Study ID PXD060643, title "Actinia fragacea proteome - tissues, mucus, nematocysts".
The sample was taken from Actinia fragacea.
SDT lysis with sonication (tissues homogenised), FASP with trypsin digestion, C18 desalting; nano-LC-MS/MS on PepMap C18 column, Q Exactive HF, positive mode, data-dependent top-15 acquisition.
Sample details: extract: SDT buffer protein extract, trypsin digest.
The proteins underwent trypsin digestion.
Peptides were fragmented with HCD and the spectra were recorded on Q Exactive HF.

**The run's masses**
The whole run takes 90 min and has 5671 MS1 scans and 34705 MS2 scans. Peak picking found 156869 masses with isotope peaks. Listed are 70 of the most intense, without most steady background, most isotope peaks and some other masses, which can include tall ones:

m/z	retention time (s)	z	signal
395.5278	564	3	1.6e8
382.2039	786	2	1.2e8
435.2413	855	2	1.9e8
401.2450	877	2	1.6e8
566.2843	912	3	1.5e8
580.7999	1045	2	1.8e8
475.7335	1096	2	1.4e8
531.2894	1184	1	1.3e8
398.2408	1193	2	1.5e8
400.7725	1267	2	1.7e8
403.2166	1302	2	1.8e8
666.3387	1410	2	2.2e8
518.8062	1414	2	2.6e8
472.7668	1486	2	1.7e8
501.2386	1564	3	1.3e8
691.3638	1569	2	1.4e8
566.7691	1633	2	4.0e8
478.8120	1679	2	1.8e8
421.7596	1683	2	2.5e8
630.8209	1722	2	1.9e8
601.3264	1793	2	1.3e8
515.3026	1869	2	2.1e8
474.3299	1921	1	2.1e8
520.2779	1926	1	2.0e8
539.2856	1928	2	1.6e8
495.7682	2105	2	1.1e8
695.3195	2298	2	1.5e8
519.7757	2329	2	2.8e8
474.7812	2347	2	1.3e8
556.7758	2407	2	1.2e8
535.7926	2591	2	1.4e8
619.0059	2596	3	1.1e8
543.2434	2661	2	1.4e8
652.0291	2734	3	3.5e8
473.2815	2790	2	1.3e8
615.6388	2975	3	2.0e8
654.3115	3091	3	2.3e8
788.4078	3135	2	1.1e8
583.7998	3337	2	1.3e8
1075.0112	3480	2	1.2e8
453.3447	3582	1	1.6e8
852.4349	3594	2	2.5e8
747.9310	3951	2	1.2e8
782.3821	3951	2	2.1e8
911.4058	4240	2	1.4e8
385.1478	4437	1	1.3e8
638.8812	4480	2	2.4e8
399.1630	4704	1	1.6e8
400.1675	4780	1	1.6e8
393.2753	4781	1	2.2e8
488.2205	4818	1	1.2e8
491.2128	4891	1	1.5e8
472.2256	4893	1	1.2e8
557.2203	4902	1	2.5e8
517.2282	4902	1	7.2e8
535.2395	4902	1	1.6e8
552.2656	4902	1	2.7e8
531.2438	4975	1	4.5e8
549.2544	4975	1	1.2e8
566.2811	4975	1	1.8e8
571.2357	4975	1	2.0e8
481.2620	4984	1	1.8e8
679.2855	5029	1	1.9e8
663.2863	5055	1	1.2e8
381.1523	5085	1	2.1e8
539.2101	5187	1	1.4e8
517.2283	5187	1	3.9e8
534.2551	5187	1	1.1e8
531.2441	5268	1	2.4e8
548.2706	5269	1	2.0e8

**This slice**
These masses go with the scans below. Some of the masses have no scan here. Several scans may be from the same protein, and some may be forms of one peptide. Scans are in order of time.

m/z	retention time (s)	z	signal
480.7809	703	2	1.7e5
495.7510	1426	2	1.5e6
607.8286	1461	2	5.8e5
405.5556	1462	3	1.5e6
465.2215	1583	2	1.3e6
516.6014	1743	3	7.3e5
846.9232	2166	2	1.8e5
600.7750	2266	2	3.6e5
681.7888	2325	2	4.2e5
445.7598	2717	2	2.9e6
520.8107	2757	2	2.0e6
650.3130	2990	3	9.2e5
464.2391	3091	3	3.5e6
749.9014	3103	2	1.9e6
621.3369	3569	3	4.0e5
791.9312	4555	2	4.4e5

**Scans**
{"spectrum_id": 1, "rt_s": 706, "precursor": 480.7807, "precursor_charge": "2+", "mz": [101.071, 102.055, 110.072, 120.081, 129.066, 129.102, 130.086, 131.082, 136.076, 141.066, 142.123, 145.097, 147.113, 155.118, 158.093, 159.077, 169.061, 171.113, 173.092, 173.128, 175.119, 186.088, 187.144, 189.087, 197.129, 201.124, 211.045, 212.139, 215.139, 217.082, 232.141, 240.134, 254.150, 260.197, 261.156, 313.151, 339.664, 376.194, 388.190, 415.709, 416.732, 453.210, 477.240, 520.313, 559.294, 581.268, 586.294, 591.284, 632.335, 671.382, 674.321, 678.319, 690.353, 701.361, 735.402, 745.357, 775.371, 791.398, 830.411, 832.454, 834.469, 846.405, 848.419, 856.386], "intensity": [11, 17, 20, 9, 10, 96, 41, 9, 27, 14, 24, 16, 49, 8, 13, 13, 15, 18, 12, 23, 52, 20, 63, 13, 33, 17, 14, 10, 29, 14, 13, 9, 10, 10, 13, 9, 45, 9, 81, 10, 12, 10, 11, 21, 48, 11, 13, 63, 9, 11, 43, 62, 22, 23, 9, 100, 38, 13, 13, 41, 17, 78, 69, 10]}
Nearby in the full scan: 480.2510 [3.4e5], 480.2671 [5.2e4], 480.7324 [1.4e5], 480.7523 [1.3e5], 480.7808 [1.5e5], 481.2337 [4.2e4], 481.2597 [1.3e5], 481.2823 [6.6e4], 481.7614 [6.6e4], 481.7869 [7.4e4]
What it could be: {"KPNTPYIK": 0.85, "none of these": 0.15}
From: High mobility group B protein 13-like (LOC116302591, A0A6P8ILT6, Actinia tenebrosa)
Fragment matches: 129.102 (y1-H2O), 130.086 (y1-NH3), 136.076 (imm. Y), 147.113 (y1), 260.197 (y2), 416.732 (y7++), 520.313 (y4), 701.361 (b6), 735.402 (y6), 832.454 (y7)
Probable co-eluting peptide: IGTVNTNSR, charge 2, m/z 481.26; its peaks: 171.113 (b2), 175.119 (y1), 376.194 (y3), 477.240 (y4), 591.284 (y5), 690.353 (y6), 791.398 (y7), 848.419 (y8)

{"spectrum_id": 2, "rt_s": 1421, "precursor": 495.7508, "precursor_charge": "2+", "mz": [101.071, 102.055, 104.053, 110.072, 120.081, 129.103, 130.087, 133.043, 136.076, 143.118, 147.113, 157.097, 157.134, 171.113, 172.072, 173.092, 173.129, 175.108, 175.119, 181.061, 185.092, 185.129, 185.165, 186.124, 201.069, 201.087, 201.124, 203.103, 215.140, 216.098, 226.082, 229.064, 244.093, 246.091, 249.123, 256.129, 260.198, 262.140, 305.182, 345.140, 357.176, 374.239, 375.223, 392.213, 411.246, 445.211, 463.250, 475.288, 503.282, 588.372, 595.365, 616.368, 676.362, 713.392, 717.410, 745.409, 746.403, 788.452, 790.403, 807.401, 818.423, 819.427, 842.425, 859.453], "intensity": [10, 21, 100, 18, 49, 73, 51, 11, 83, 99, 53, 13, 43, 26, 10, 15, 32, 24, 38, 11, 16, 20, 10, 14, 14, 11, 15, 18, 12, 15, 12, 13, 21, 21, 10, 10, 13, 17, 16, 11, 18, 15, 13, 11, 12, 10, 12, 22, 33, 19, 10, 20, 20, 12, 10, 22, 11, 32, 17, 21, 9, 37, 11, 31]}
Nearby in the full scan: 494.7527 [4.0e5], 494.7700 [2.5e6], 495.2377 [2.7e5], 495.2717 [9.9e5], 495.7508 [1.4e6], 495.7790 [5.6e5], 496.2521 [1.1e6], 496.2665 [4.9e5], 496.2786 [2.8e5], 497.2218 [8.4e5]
What it could be: {"MNEIENIK": 0.99}
From: Programmed cell death 6-interacting protein-like (LOC116298363, A0A6P8IB78, Actinia tenebrosa)
Fragment matches: 102.055 (imm. E), 104.053 (imm. M), 129.103 (y1-H2O), 130.087 (y1-NH3), 147.113 (y1), 229.064 (b2-NH3), 246.091 (b2), 260.198 (y2), 357.176 (internal NEI), 374.239 (y3), 503.282 (y4), 616.368 (y5), 745.409 (y6), 842.425 (y7-NH3), 859.453 (y7)

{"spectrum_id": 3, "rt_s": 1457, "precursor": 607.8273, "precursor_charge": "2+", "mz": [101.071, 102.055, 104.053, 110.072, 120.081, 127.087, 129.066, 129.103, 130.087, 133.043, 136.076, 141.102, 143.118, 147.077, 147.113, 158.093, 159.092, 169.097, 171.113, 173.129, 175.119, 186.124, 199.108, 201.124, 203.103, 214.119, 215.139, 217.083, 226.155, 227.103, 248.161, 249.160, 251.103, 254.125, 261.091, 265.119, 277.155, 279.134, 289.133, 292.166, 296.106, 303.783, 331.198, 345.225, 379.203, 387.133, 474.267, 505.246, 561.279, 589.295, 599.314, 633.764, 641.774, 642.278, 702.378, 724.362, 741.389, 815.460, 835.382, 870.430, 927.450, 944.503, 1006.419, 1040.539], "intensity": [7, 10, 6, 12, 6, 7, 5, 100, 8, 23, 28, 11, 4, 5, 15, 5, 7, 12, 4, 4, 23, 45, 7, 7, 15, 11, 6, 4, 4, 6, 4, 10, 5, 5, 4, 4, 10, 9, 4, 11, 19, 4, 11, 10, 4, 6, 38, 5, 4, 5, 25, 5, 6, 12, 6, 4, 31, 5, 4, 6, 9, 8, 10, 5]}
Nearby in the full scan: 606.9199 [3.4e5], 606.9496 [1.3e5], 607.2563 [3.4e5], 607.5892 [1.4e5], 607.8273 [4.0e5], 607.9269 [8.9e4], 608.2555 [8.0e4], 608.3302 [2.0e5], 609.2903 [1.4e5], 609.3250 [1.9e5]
What it could be: {"NREILDEGIR": 0.99}
From: Programmed cell death 6-interacting protein-like (LOC116298363, A0A6P8IB78, Actinia tenebrosa)
Fragment matches: 102.055 (imm. E), 158.093 (y1-NH3), 175.119 (y1), 254.125 (b2-NH3), 345.225 (y3), 474.267 (y4), 589.295 (y5), 599.314 (p-NH3++), 702.378 (y6), 724.362 (b6-NH3), 741.389 (b6), 815.460 (y7), 870.430 (b7), 927.450 (b8), 944.503 (y8), 1040.539 (b9)

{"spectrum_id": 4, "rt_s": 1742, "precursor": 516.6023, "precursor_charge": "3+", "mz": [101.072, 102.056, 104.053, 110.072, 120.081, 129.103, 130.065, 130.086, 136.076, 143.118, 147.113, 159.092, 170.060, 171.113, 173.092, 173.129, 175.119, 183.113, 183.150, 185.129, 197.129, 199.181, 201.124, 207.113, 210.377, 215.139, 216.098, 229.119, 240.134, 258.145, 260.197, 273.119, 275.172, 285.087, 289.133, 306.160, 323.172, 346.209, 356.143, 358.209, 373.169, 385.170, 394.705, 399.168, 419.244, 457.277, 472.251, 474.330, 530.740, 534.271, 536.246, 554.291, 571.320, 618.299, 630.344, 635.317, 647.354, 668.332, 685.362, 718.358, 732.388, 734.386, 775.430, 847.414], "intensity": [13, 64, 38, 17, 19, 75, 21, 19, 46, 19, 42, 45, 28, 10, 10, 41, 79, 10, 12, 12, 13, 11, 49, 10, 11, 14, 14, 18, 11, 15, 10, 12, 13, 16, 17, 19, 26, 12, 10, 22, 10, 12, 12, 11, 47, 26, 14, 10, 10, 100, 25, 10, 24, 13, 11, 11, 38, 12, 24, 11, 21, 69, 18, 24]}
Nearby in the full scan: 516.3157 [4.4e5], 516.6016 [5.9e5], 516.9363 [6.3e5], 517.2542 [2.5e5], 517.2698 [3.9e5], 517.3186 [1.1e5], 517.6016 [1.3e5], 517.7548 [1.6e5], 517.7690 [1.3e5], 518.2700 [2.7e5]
What it could be: {"KGTAVNNESIDIMR": 0.99}
From: Uncharacterized protein LOC116295164 (LOC116295164, A0A6P8I1K6, Actinia tenebrosa)
Fragment matches: 102.056 (imm. E), 104.053 (imm. M), 175.119 (y1), 289.133 (y2-NH3), 306.160 (y2), 358.209 (b4), 419.244 (y3), 457.277 (b5), 534.271 (y4), 554.291 (b6-NH3), 571.320 (b6), 647.354 (y5), 668.332 (b7-NH3), 685.362 (b7), 734.386 (y6)

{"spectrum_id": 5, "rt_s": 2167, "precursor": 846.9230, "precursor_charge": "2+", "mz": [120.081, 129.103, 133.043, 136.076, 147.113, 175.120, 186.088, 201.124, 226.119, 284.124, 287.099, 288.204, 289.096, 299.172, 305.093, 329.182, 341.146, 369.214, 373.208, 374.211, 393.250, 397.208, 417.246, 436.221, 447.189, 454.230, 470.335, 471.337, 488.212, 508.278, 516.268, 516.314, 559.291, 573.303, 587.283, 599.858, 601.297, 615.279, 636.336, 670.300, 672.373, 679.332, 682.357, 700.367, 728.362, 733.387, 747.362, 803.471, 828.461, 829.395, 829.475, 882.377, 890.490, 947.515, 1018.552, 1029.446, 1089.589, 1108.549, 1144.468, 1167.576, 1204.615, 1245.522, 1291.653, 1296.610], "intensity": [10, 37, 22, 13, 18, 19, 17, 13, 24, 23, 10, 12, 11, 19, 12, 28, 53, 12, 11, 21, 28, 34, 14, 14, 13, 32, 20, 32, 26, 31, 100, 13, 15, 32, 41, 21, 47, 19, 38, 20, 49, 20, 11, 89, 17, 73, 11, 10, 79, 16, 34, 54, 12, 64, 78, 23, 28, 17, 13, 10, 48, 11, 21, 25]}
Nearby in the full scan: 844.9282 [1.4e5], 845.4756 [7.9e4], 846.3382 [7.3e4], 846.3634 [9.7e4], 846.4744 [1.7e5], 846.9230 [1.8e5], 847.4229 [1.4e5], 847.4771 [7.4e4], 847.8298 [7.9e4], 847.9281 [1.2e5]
What it could be: {"ISGGSSN(deam)AAGSSTVVELR": 0.99}
From: Programmed cell death 6-interacting protein-like (LOC116298363, A0A6P8IB78, Actinia tenebrosa)
Fragment matches: 175.120 (y1), 201.124 (b2), 288.204 (y2), 417.246 (y3), 516.314 (y4), 803.471 (y7), 890.490 (y8), 947.515 (y9), 1018.552 (y10), 1089.589 (y11), 1204.615 (y12), 1291.653 (y13)

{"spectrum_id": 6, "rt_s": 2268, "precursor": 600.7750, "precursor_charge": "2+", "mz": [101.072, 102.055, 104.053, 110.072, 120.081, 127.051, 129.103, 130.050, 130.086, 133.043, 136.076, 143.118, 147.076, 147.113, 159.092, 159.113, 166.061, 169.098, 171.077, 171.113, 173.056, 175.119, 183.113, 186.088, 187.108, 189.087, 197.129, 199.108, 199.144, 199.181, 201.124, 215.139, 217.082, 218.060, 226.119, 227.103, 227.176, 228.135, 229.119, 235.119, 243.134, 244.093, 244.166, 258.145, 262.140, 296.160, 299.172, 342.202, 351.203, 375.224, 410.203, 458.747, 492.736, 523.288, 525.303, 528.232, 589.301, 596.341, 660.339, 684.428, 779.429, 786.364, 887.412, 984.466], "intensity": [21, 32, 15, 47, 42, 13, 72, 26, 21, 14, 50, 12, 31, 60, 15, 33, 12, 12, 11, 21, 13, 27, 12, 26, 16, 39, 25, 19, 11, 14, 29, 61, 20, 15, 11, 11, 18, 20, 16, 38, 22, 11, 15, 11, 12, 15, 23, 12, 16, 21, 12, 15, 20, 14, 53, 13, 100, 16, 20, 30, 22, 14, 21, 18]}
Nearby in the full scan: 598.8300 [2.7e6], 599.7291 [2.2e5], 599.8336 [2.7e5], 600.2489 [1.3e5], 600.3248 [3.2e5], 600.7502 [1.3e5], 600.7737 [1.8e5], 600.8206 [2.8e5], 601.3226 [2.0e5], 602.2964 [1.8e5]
What it could be: {"SEPTDVDYFK": 0.70, "none of these": 0.30}
From: Xylose isomerase (LOC116290900, A0A6P8HMK7, Actinia tenebrosa), if the peptide is right
Fragment matches: 102.055 (imm. E), 120.081 (imm. F), 129.103 (y1-H2O), 130.086 (y1-NH3), 136.076 (imm. Y), 147.113 (y1), 189.087 (a2), 217.082 (b2), 492.736 (y8++), 528.232 (internal PTDVD), 786.364 (y6), 887.412 (y7), 984.466 (y8)

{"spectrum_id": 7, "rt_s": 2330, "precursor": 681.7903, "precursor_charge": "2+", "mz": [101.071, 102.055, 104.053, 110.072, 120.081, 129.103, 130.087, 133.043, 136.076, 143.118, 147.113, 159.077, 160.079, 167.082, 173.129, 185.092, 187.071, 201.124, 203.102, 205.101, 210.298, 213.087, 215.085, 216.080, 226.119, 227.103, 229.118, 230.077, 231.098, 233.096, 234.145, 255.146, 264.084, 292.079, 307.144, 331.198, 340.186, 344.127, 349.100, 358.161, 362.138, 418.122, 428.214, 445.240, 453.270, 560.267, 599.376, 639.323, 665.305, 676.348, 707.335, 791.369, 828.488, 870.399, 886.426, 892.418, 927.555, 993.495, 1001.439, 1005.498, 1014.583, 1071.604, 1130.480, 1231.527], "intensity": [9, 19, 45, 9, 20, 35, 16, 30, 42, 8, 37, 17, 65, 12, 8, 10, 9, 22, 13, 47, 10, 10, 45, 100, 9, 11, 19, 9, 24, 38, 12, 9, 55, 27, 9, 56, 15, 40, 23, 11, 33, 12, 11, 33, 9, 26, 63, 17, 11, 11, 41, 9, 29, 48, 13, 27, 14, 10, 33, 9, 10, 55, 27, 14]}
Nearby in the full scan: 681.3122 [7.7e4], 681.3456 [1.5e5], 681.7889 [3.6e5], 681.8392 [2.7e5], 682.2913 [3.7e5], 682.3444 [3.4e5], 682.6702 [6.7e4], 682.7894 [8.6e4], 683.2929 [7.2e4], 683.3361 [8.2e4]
What it could be: {"MTEMYFDNPSK": 0.99}
From: Uncharacterized protein LOC116307431 (LOC116307431, A0A6P8J1S5, Actinia tenebrosa)
Fragment matches: 102.055 (imm. E), 104.053 (imm. M), 120.081 (imm. F), 129.103 (y1-H2O), 130.087 (y1-NH3), 136.076 (imm. Y), 147.113 (y1), 167.082 (internal PS-H2O), 185.092 (internal PS), 203.102 (internal TE-CO), 205.101 (a2), 213.087 (internal TE-H2O), 215.085 (b2-H2O), 230.077 (internal DN), 231.098 (internal TE), 233.096 (b2), 234.145 (y2), 331.198 (y3), 344.127 (b3-H2O), 362.138 (b3), 428.214 (y4-NH3), 445.240 (y4), 560.267 (y5), 707.335 (y6), 870.399 (y7), 1001.439 (y8), 1130.480 (y9), 1231.527 (y10)

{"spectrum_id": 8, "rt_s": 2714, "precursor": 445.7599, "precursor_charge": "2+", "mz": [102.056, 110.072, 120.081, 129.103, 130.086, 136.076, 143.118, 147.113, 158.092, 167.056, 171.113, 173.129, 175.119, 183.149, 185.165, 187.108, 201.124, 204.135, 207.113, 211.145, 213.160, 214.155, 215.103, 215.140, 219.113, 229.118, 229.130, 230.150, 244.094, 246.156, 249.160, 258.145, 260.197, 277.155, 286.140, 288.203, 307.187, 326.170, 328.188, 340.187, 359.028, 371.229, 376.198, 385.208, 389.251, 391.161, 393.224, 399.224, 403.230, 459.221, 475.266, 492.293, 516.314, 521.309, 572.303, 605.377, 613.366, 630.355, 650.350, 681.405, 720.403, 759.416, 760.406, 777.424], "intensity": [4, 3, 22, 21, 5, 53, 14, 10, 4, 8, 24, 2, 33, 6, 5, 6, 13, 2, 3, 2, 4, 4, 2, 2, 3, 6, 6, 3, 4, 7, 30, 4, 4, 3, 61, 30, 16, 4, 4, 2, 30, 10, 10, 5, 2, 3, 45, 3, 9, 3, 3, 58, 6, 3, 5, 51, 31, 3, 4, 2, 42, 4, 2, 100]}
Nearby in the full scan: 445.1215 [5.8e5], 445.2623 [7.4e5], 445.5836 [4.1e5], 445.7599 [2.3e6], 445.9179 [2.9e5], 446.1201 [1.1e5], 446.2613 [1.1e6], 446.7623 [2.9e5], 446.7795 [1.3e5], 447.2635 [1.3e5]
What it could be: {"LGDLVFAR": 0.99}
From: Programmed cell death 6-interacting protein-like (LOC116298363, A0A6P8IB78, Actinia tenebrosa)
Fragment matches: 120.081 (imm. F), 143.118 (a2), 158.092 (y1-NH3), 171.113 (b2), 175.119 (y1), 185.165 (internal LV-CO), 201.124 (internal DL-CO), 213.160 (internal LV), 219.113 (internal FA), 229.118 (internal DL), 229.130 (y2-NH3), 246.156 (y2), 258.145 (a3), 286.140 (b3), 328.188 (internal DLV), 371.229 (a4), 376.198 (y3-NH3), 385.208 (internal GDLV), 393.224 (y3), 399.224 (b4), 475.266 (y4-NH3), 492.293 (y4), 605.377 (y5), 720.403 (y6), 759.416 (y7-H2O), 760.406 (y7-NH3), 777.424 (y7)

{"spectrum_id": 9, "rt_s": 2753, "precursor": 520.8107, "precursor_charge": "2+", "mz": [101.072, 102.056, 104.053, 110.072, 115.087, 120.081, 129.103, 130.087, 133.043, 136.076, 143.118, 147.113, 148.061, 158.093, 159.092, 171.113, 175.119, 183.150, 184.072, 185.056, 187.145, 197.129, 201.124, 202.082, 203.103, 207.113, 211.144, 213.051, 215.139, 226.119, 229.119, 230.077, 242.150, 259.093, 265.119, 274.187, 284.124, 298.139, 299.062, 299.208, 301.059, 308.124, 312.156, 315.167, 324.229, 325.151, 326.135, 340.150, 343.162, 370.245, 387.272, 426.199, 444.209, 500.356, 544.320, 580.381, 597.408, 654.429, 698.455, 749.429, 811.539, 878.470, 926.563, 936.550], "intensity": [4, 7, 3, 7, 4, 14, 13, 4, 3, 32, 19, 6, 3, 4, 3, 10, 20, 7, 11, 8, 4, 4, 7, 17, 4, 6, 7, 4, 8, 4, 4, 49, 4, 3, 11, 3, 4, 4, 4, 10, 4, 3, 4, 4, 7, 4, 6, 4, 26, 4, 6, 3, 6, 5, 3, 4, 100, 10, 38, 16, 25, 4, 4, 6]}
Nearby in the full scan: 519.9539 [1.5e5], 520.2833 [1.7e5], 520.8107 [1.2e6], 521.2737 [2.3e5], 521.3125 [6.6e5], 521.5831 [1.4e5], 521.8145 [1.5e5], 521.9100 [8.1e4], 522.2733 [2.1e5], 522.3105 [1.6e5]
What it could be: {"NDLTPILVR": 0.99}
From: Programmed cell death 6-interacting protein-like (LOC116298363, A0A6P8IB78, Actinia tenebrosa)
Fragment matches: 158.093 (y1-NH3), 175.119 (y1), 183.150 (internal PI-CO), 187.145 (internal LT-CO), 197.129 (internal LT-H2O), 201.124 (internal DL-CO), 202.082 (a2), 211.144 (internal PI), 213.051 (b2-NH3), 215.139 (internal LT), 229.119 (internal DL), 230.077 (b2), 274.187 (y2), 299.208 (y5++), 315.167 (a3), 324.229 (internal PIL), 325.151 (b3-H2O), 326.135 (b3-NH3), 343.162 (b3), 370.245 (y3-NH3), 387.272 (y3), 426.199 (b4-H2O), 444.209 (b4), 500.356 (y4), 580.381 (y5-NH3), 597.408 (y5), 698.455 (y6), 811.539 (y7), 926.563 (y8)

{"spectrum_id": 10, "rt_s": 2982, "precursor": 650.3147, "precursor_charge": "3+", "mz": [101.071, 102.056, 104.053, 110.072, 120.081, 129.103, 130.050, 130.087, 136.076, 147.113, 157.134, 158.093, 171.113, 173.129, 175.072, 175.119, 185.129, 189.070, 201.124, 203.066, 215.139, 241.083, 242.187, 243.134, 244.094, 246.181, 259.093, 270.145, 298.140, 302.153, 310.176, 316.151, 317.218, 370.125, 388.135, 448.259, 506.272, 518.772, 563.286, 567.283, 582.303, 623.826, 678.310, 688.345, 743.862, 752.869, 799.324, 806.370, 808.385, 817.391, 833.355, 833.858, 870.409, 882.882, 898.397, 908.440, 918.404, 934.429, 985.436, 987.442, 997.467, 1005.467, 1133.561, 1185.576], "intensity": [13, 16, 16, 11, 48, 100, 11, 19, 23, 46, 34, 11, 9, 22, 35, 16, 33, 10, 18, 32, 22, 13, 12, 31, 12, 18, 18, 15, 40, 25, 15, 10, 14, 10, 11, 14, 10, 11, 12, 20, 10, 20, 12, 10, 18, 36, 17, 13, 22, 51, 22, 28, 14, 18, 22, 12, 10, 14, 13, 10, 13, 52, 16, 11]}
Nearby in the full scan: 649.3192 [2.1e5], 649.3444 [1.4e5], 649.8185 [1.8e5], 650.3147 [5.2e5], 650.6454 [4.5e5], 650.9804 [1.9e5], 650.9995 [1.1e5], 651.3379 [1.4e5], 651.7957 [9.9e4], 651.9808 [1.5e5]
What it could be: {"DSLEEELKAQQDDMAVK": 0.99}
From: Programmed cell death 6-interacting protein-like (LOC116298363, A0A6P8IB78, Actinia tenebrosa)
Fragment matches: 101.071 (imm. Q), 102.056 (imm. E), 104.053 (imm. M), 129.103 (y1-H2O), 130.087 (y1-NH3), 147.113 (y1), 171.113 (internal AV), 173.129 (internal SL-CO), 175.072 (a2), 201.124 (internal SL), 203.066 (b2), 215.139 (internal LE-CO), 241.083 (internal EE-H2O), 242.187 (internal LK), 243.134 (internal LE), 244.094 (internal QD), 246.181 (y2), 259.093 (internal EE), 298.140 (b3-H2O), 302.153 (internal MAV), 316.151 (b3), 317.218 (y3), 370.125 (internal EEE-H2O), 388.135 (internal EEE), 448.259 (y4), 563.286 (y5), 567.283 (y10++), 623.826 (y11++), 678.310 (y6), 688.345 (y12++), 743.862 (y13-H2O++), 752.869 (y13++), 806.370 (y7), 808.385 (y14-H2O++), 817.391 (y14++), 908.440 (y16-H2O++), 934.429 (y8), 1005.467 (y9), 1133.561 (y10)

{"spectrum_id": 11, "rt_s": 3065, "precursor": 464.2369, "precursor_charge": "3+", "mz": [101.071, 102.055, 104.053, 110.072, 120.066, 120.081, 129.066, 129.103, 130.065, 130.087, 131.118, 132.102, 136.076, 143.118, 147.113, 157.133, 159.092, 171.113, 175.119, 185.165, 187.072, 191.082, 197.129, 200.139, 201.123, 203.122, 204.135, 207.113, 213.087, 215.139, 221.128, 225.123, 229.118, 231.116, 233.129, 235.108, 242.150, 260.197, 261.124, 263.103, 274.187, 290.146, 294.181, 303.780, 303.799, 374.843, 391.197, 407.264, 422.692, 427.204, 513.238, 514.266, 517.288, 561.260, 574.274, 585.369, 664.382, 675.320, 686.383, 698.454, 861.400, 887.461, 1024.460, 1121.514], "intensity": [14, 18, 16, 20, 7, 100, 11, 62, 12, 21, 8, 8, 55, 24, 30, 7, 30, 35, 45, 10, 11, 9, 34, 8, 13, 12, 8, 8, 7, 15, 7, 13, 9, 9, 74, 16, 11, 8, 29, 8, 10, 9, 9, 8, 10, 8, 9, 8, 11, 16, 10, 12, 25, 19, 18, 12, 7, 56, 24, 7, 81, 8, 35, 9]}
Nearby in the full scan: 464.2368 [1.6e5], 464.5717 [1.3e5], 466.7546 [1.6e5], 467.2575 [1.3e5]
What it could be: {"LGVPYWTFHDR": 0.99}
From: Xylose isomerase (LOC116290900, A0A6P8HMK7, Actinia tenebrosa)
Fragment matches: 110.072 (imm. H), 120.081 (imm. F), 136.076 (imm. Y), 143.118 (a2), 159.092 (imm. W), 171.113 (b2), 175.119 (y1), 197.129 (internal VP), 233.129 (internal PY-CO), 261.124 (internal PY), 290.146 (y2), 422.692 (y6-NH3++), 427.204 (y3), 561.260 (y8++), 574.274 (y4), 675.320 (y5), 861.400 (y6), 1024.460 (y7), 1121.514 (y8)

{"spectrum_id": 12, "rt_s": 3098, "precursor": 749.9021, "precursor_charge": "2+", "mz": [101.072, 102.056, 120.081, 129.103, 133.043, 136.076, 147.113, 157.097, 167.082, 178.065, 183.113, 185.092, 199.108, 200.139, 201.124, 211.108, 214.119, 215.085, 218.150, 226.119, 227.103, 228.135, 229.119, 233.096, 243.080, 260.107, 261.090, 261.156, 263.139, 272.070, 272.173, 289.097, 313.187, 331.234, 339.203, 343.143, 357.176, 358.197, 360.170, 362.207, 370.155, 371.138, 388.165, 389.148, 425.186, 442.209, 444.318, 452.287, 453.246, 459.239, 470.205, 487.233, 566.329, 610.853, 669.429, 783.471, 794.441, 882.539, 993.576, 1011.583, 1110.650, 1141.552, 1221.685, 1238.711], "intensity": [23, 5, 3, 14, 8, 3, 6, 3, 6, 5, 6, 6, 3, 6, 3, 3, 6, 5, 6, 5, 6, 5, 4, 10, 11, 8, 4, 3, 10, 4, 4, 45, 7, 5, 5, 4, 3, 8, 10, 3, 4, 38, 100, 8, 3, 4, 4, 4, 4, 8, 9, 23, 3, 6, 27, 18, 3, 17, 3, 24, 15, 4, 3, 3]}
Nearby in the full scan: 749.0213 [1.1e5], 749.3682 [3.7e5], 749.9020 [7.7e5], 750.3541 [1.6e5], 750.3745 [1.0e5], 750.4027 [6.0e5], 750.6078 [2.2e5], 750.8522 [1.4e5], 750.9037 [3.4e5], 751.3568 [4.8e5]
What it could be: {"EMQVEVNPQLLAK": 0.99}
From: Uncharacterized protein LOC116307431 (LOC116307431, A0A6P8J1S5, Actinia tenebrosa)
Fragment matches: 101.072 (imm. Q), 102.056 (a1), 129.103 (y1-H2O), 147.113 (y1), 200.139 (y2-H2O), 201.124 (y2-NH3), 218.150 (y2), 233.096 (a2), 243.080 (b2-H2O), 261.090 (b2), 331.234 (y3), 339.203 (internal PQL), 357.176 (internal QVE), 371.138 (b3-H2O), 389.148 (b3), 444.318 (y4), 452.287 (internal PQLL), 453.246 (internal NPQL), 470.205 (b4-H2O), 610.853 (y11-H2O++), 669.429 (y6), 783.471 (y7), 882.539 (y8), 993.576 (y9-H2O), 1011.583 (y9), 1110.650 (y10), 1221.685 (y11-NH3), 1238.711 (y11)

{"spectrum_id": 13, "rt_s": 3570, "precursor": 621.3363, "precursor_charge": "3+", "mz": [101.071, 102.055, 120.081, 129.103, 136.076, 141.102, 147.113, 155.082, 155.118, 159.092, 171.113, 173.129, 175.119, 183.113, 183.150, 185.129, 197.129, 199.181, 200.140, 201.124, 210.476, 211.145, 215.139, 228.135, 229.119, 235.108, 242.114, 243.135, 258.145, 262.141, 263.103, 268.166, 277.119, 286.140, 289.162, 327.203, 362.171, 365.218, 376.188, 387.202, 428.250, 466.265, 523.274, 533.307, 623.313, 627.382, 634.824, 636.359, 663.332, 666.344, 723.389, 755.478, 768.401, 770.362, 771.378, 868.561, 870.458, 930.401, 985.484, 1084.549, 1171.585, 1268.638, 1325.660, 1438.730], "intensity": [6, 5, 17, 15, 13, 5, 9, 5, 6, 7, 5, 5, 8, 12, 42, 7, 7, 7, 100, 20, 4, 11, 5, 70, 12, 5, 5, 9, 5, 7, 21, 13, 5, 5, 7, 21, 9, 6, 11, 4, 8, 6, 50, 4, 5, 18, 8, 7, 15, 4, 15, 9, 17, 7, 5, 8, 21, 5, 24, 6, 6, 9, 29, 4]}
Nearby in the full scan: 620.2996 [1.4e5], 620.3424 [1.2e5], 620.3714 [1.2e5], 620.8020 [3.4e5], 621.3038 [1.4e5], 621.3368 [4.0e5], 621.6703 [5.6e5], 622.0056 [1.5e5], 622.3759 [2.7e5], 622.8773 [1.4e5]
What it could be: {"NIVPIGPSVDFSLPHNR": 0.99}
From: Uncharacterized protein LOC116295164 (LOC116295164, A0A6P8I1K6, Actinia tenebrosa)
Fragment matches: 120.081 (imm. F), 155.082 (internal GP), 171.113 (internal IG), 173.129 (internal SL-CO), 175.119 (y1), 183.113 (internal SL-H2O), 183.150 (internal PI-CO), 197.129 (internal VP), 200.140 (a2), 201.124 (internal SL), 211.145 (internal PI), 228.135 (b2), 235.108 (internal FS), 242.114 (internal GPS), 262.141 (y4++), 263.103 (internal DF), 268.166 (internal PIG), 289.162 (y2), 327.203 (b3), 362.171 (internal VDF), 365.218 (internal PIGP), 523.274 (y4), 634.824 (y11++), 636.359 (y5), 663.332 (y12++), 723.389 (y6), 768.401 (y14++), 870.458 (y7), 985.484 (y8), 1084.549 (y9), 1171.585 (y10), 1268.638 (y11), 1325.660 (y12)

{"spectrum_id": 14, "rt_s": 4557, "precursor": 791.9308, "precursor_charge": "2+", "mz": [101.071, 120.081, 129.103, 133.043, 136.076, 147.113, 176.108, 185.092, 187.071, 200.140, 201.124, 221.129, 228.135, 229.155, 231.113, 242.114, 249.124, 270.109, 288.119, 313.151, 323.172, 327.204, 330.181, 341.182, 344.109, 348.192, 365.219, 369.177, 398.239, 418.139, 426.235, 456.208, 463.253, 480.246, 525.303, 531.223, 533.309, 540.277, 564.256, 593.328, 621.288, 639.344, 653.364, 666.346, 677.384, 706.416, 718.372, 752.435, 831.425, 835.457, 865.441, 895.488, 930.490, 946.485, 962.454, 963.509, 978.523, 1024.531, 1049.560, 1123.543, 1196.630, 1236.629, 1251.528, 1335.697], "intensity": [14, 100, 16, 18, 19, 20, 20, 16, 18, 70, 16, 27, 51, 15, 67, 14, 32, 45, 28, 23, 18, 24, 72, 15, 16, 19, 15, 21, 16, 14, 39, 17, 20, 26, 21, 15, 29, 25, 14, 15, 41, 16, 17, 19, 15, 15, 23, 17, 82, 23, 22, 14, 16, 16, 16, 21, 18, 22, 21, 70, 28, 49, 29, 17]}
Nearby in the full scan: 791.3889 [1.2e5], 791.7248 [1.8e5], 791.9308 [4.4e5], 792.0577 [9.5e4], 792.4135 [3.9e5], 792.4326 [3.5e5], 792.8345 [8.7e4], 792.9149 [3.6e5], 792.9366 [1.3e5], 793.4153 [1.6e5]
What it could be: {"INPTNIVPIGPSVDF": 0.99}
From: Uncharacterized protein LOC116295164 (LOC116295164, A0A6P8I1K6, Actinia tenebrosa)
Fragment matches: 120.081 (imm. F), 200.140 (a2), 228.135 (b2), 242.114 (internal GPS), 313.151 (internal NPT), 327.204 (internal NIV), 341.182 (internal GPSV), 365.219 (internal PIGP), 398.239 (a4), 426.235 (b4), 525.303 (internal PTNIV), 540.277 (b5), 621.288 (y6), 653.364 (b6), 752.435 (b7), 831.425 (y8), 930.490 (y9)

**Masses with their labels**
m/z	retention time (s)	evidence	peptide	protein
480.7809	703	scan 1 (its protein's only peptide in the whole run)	KPNTPYIK	High mobility group B protein 13-like (A0A6P8ILT6) (rests on one peptide)
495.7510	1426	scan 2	MNEIENIK	Programmed cell death 6-interacting protein-like (A0A6P8IB78)
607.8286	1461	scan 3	NREILDEGIR	Programmed cell death 6-interacting protein-like (A0A6P8IB78)
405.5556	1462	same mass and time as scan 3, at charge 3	NREILDEGIR	Programmed cell death 6-interacting protein-like (A0A6P8IB78)
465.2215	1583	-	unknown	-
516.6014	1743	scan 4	KGTAVNNESIDIMR	Uncharacterized protein LOC116295164 (A0A6P8I1K6)
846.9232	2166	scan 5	ISGGSSN(deam)AAGSSTVVELR	Programmed cell death 6-interacting protein-like (A0A6P8IB78)
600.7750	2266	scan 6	SEPTDVDYFK (uncertain)	Xylose isomerase (A0A6P8HMK7), if the peptide is right
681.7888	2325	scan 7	MTEMYFDNPSK	Uncharacterized protein LOC116307431 (A0A6P8J1S5)
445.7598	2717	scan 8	LGDLVFAR	Programmed cell death 6-interacting protein-like (A0A6P8IB78)
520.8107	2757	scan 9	NDLTPILVR	Programmed cell death 6-interacting protein-like (A0A6P8IB78)
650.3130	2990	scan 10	DSLEEELKAQQDDMAVK	Programmed cell death 6-interacting protein-like (A0A6P8IB78)
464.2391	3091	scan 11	LGVPYWTFHDR	Xylose isomerase (A0A6P8HMK7)
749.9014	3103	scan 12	EMQVEVNPQLLAK	Uncharacterized protein LOC116307431 (A0A6P8J1S5)
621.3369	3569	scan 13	NIVPIGPSVDFSLPHNR	Uncharacterized protein LOC116295164 (A0A6P8I1K6)
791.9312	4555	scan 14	INPTNIVPIGPSVDF	Uncharacterized protein LOC116295164 (A0A6P8I1K6)

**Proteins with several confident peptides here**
- Scans 2, 3, 5, 8, 9 and 10: 6 peptides of Programmed cell death 6-interacting protein-like (LOC116298363, A0A6P8IB78, Actinia tenebrosa). These scans cover residues 447-456, 537-554, 557-564, 568-584, 680-688 and 693-700 of its 831 residues.
- Scans 4, 13 and 14: 3 peptides of Uncharacterized protein LOC116295164 (LOC116295164, A0A6P8I1K6, Actinia tenebrosa). These scans cover residues 111-124 and 277-297 of its 300 residues.
- Scans 7 and 12: 2 peptides of Uncharacterized protein LOC116307431 (LOC116307431, A0A6P8J1S5, Actinia tenebrosa). These scans cover residues 112-122 and 154-166 of its 182 residues.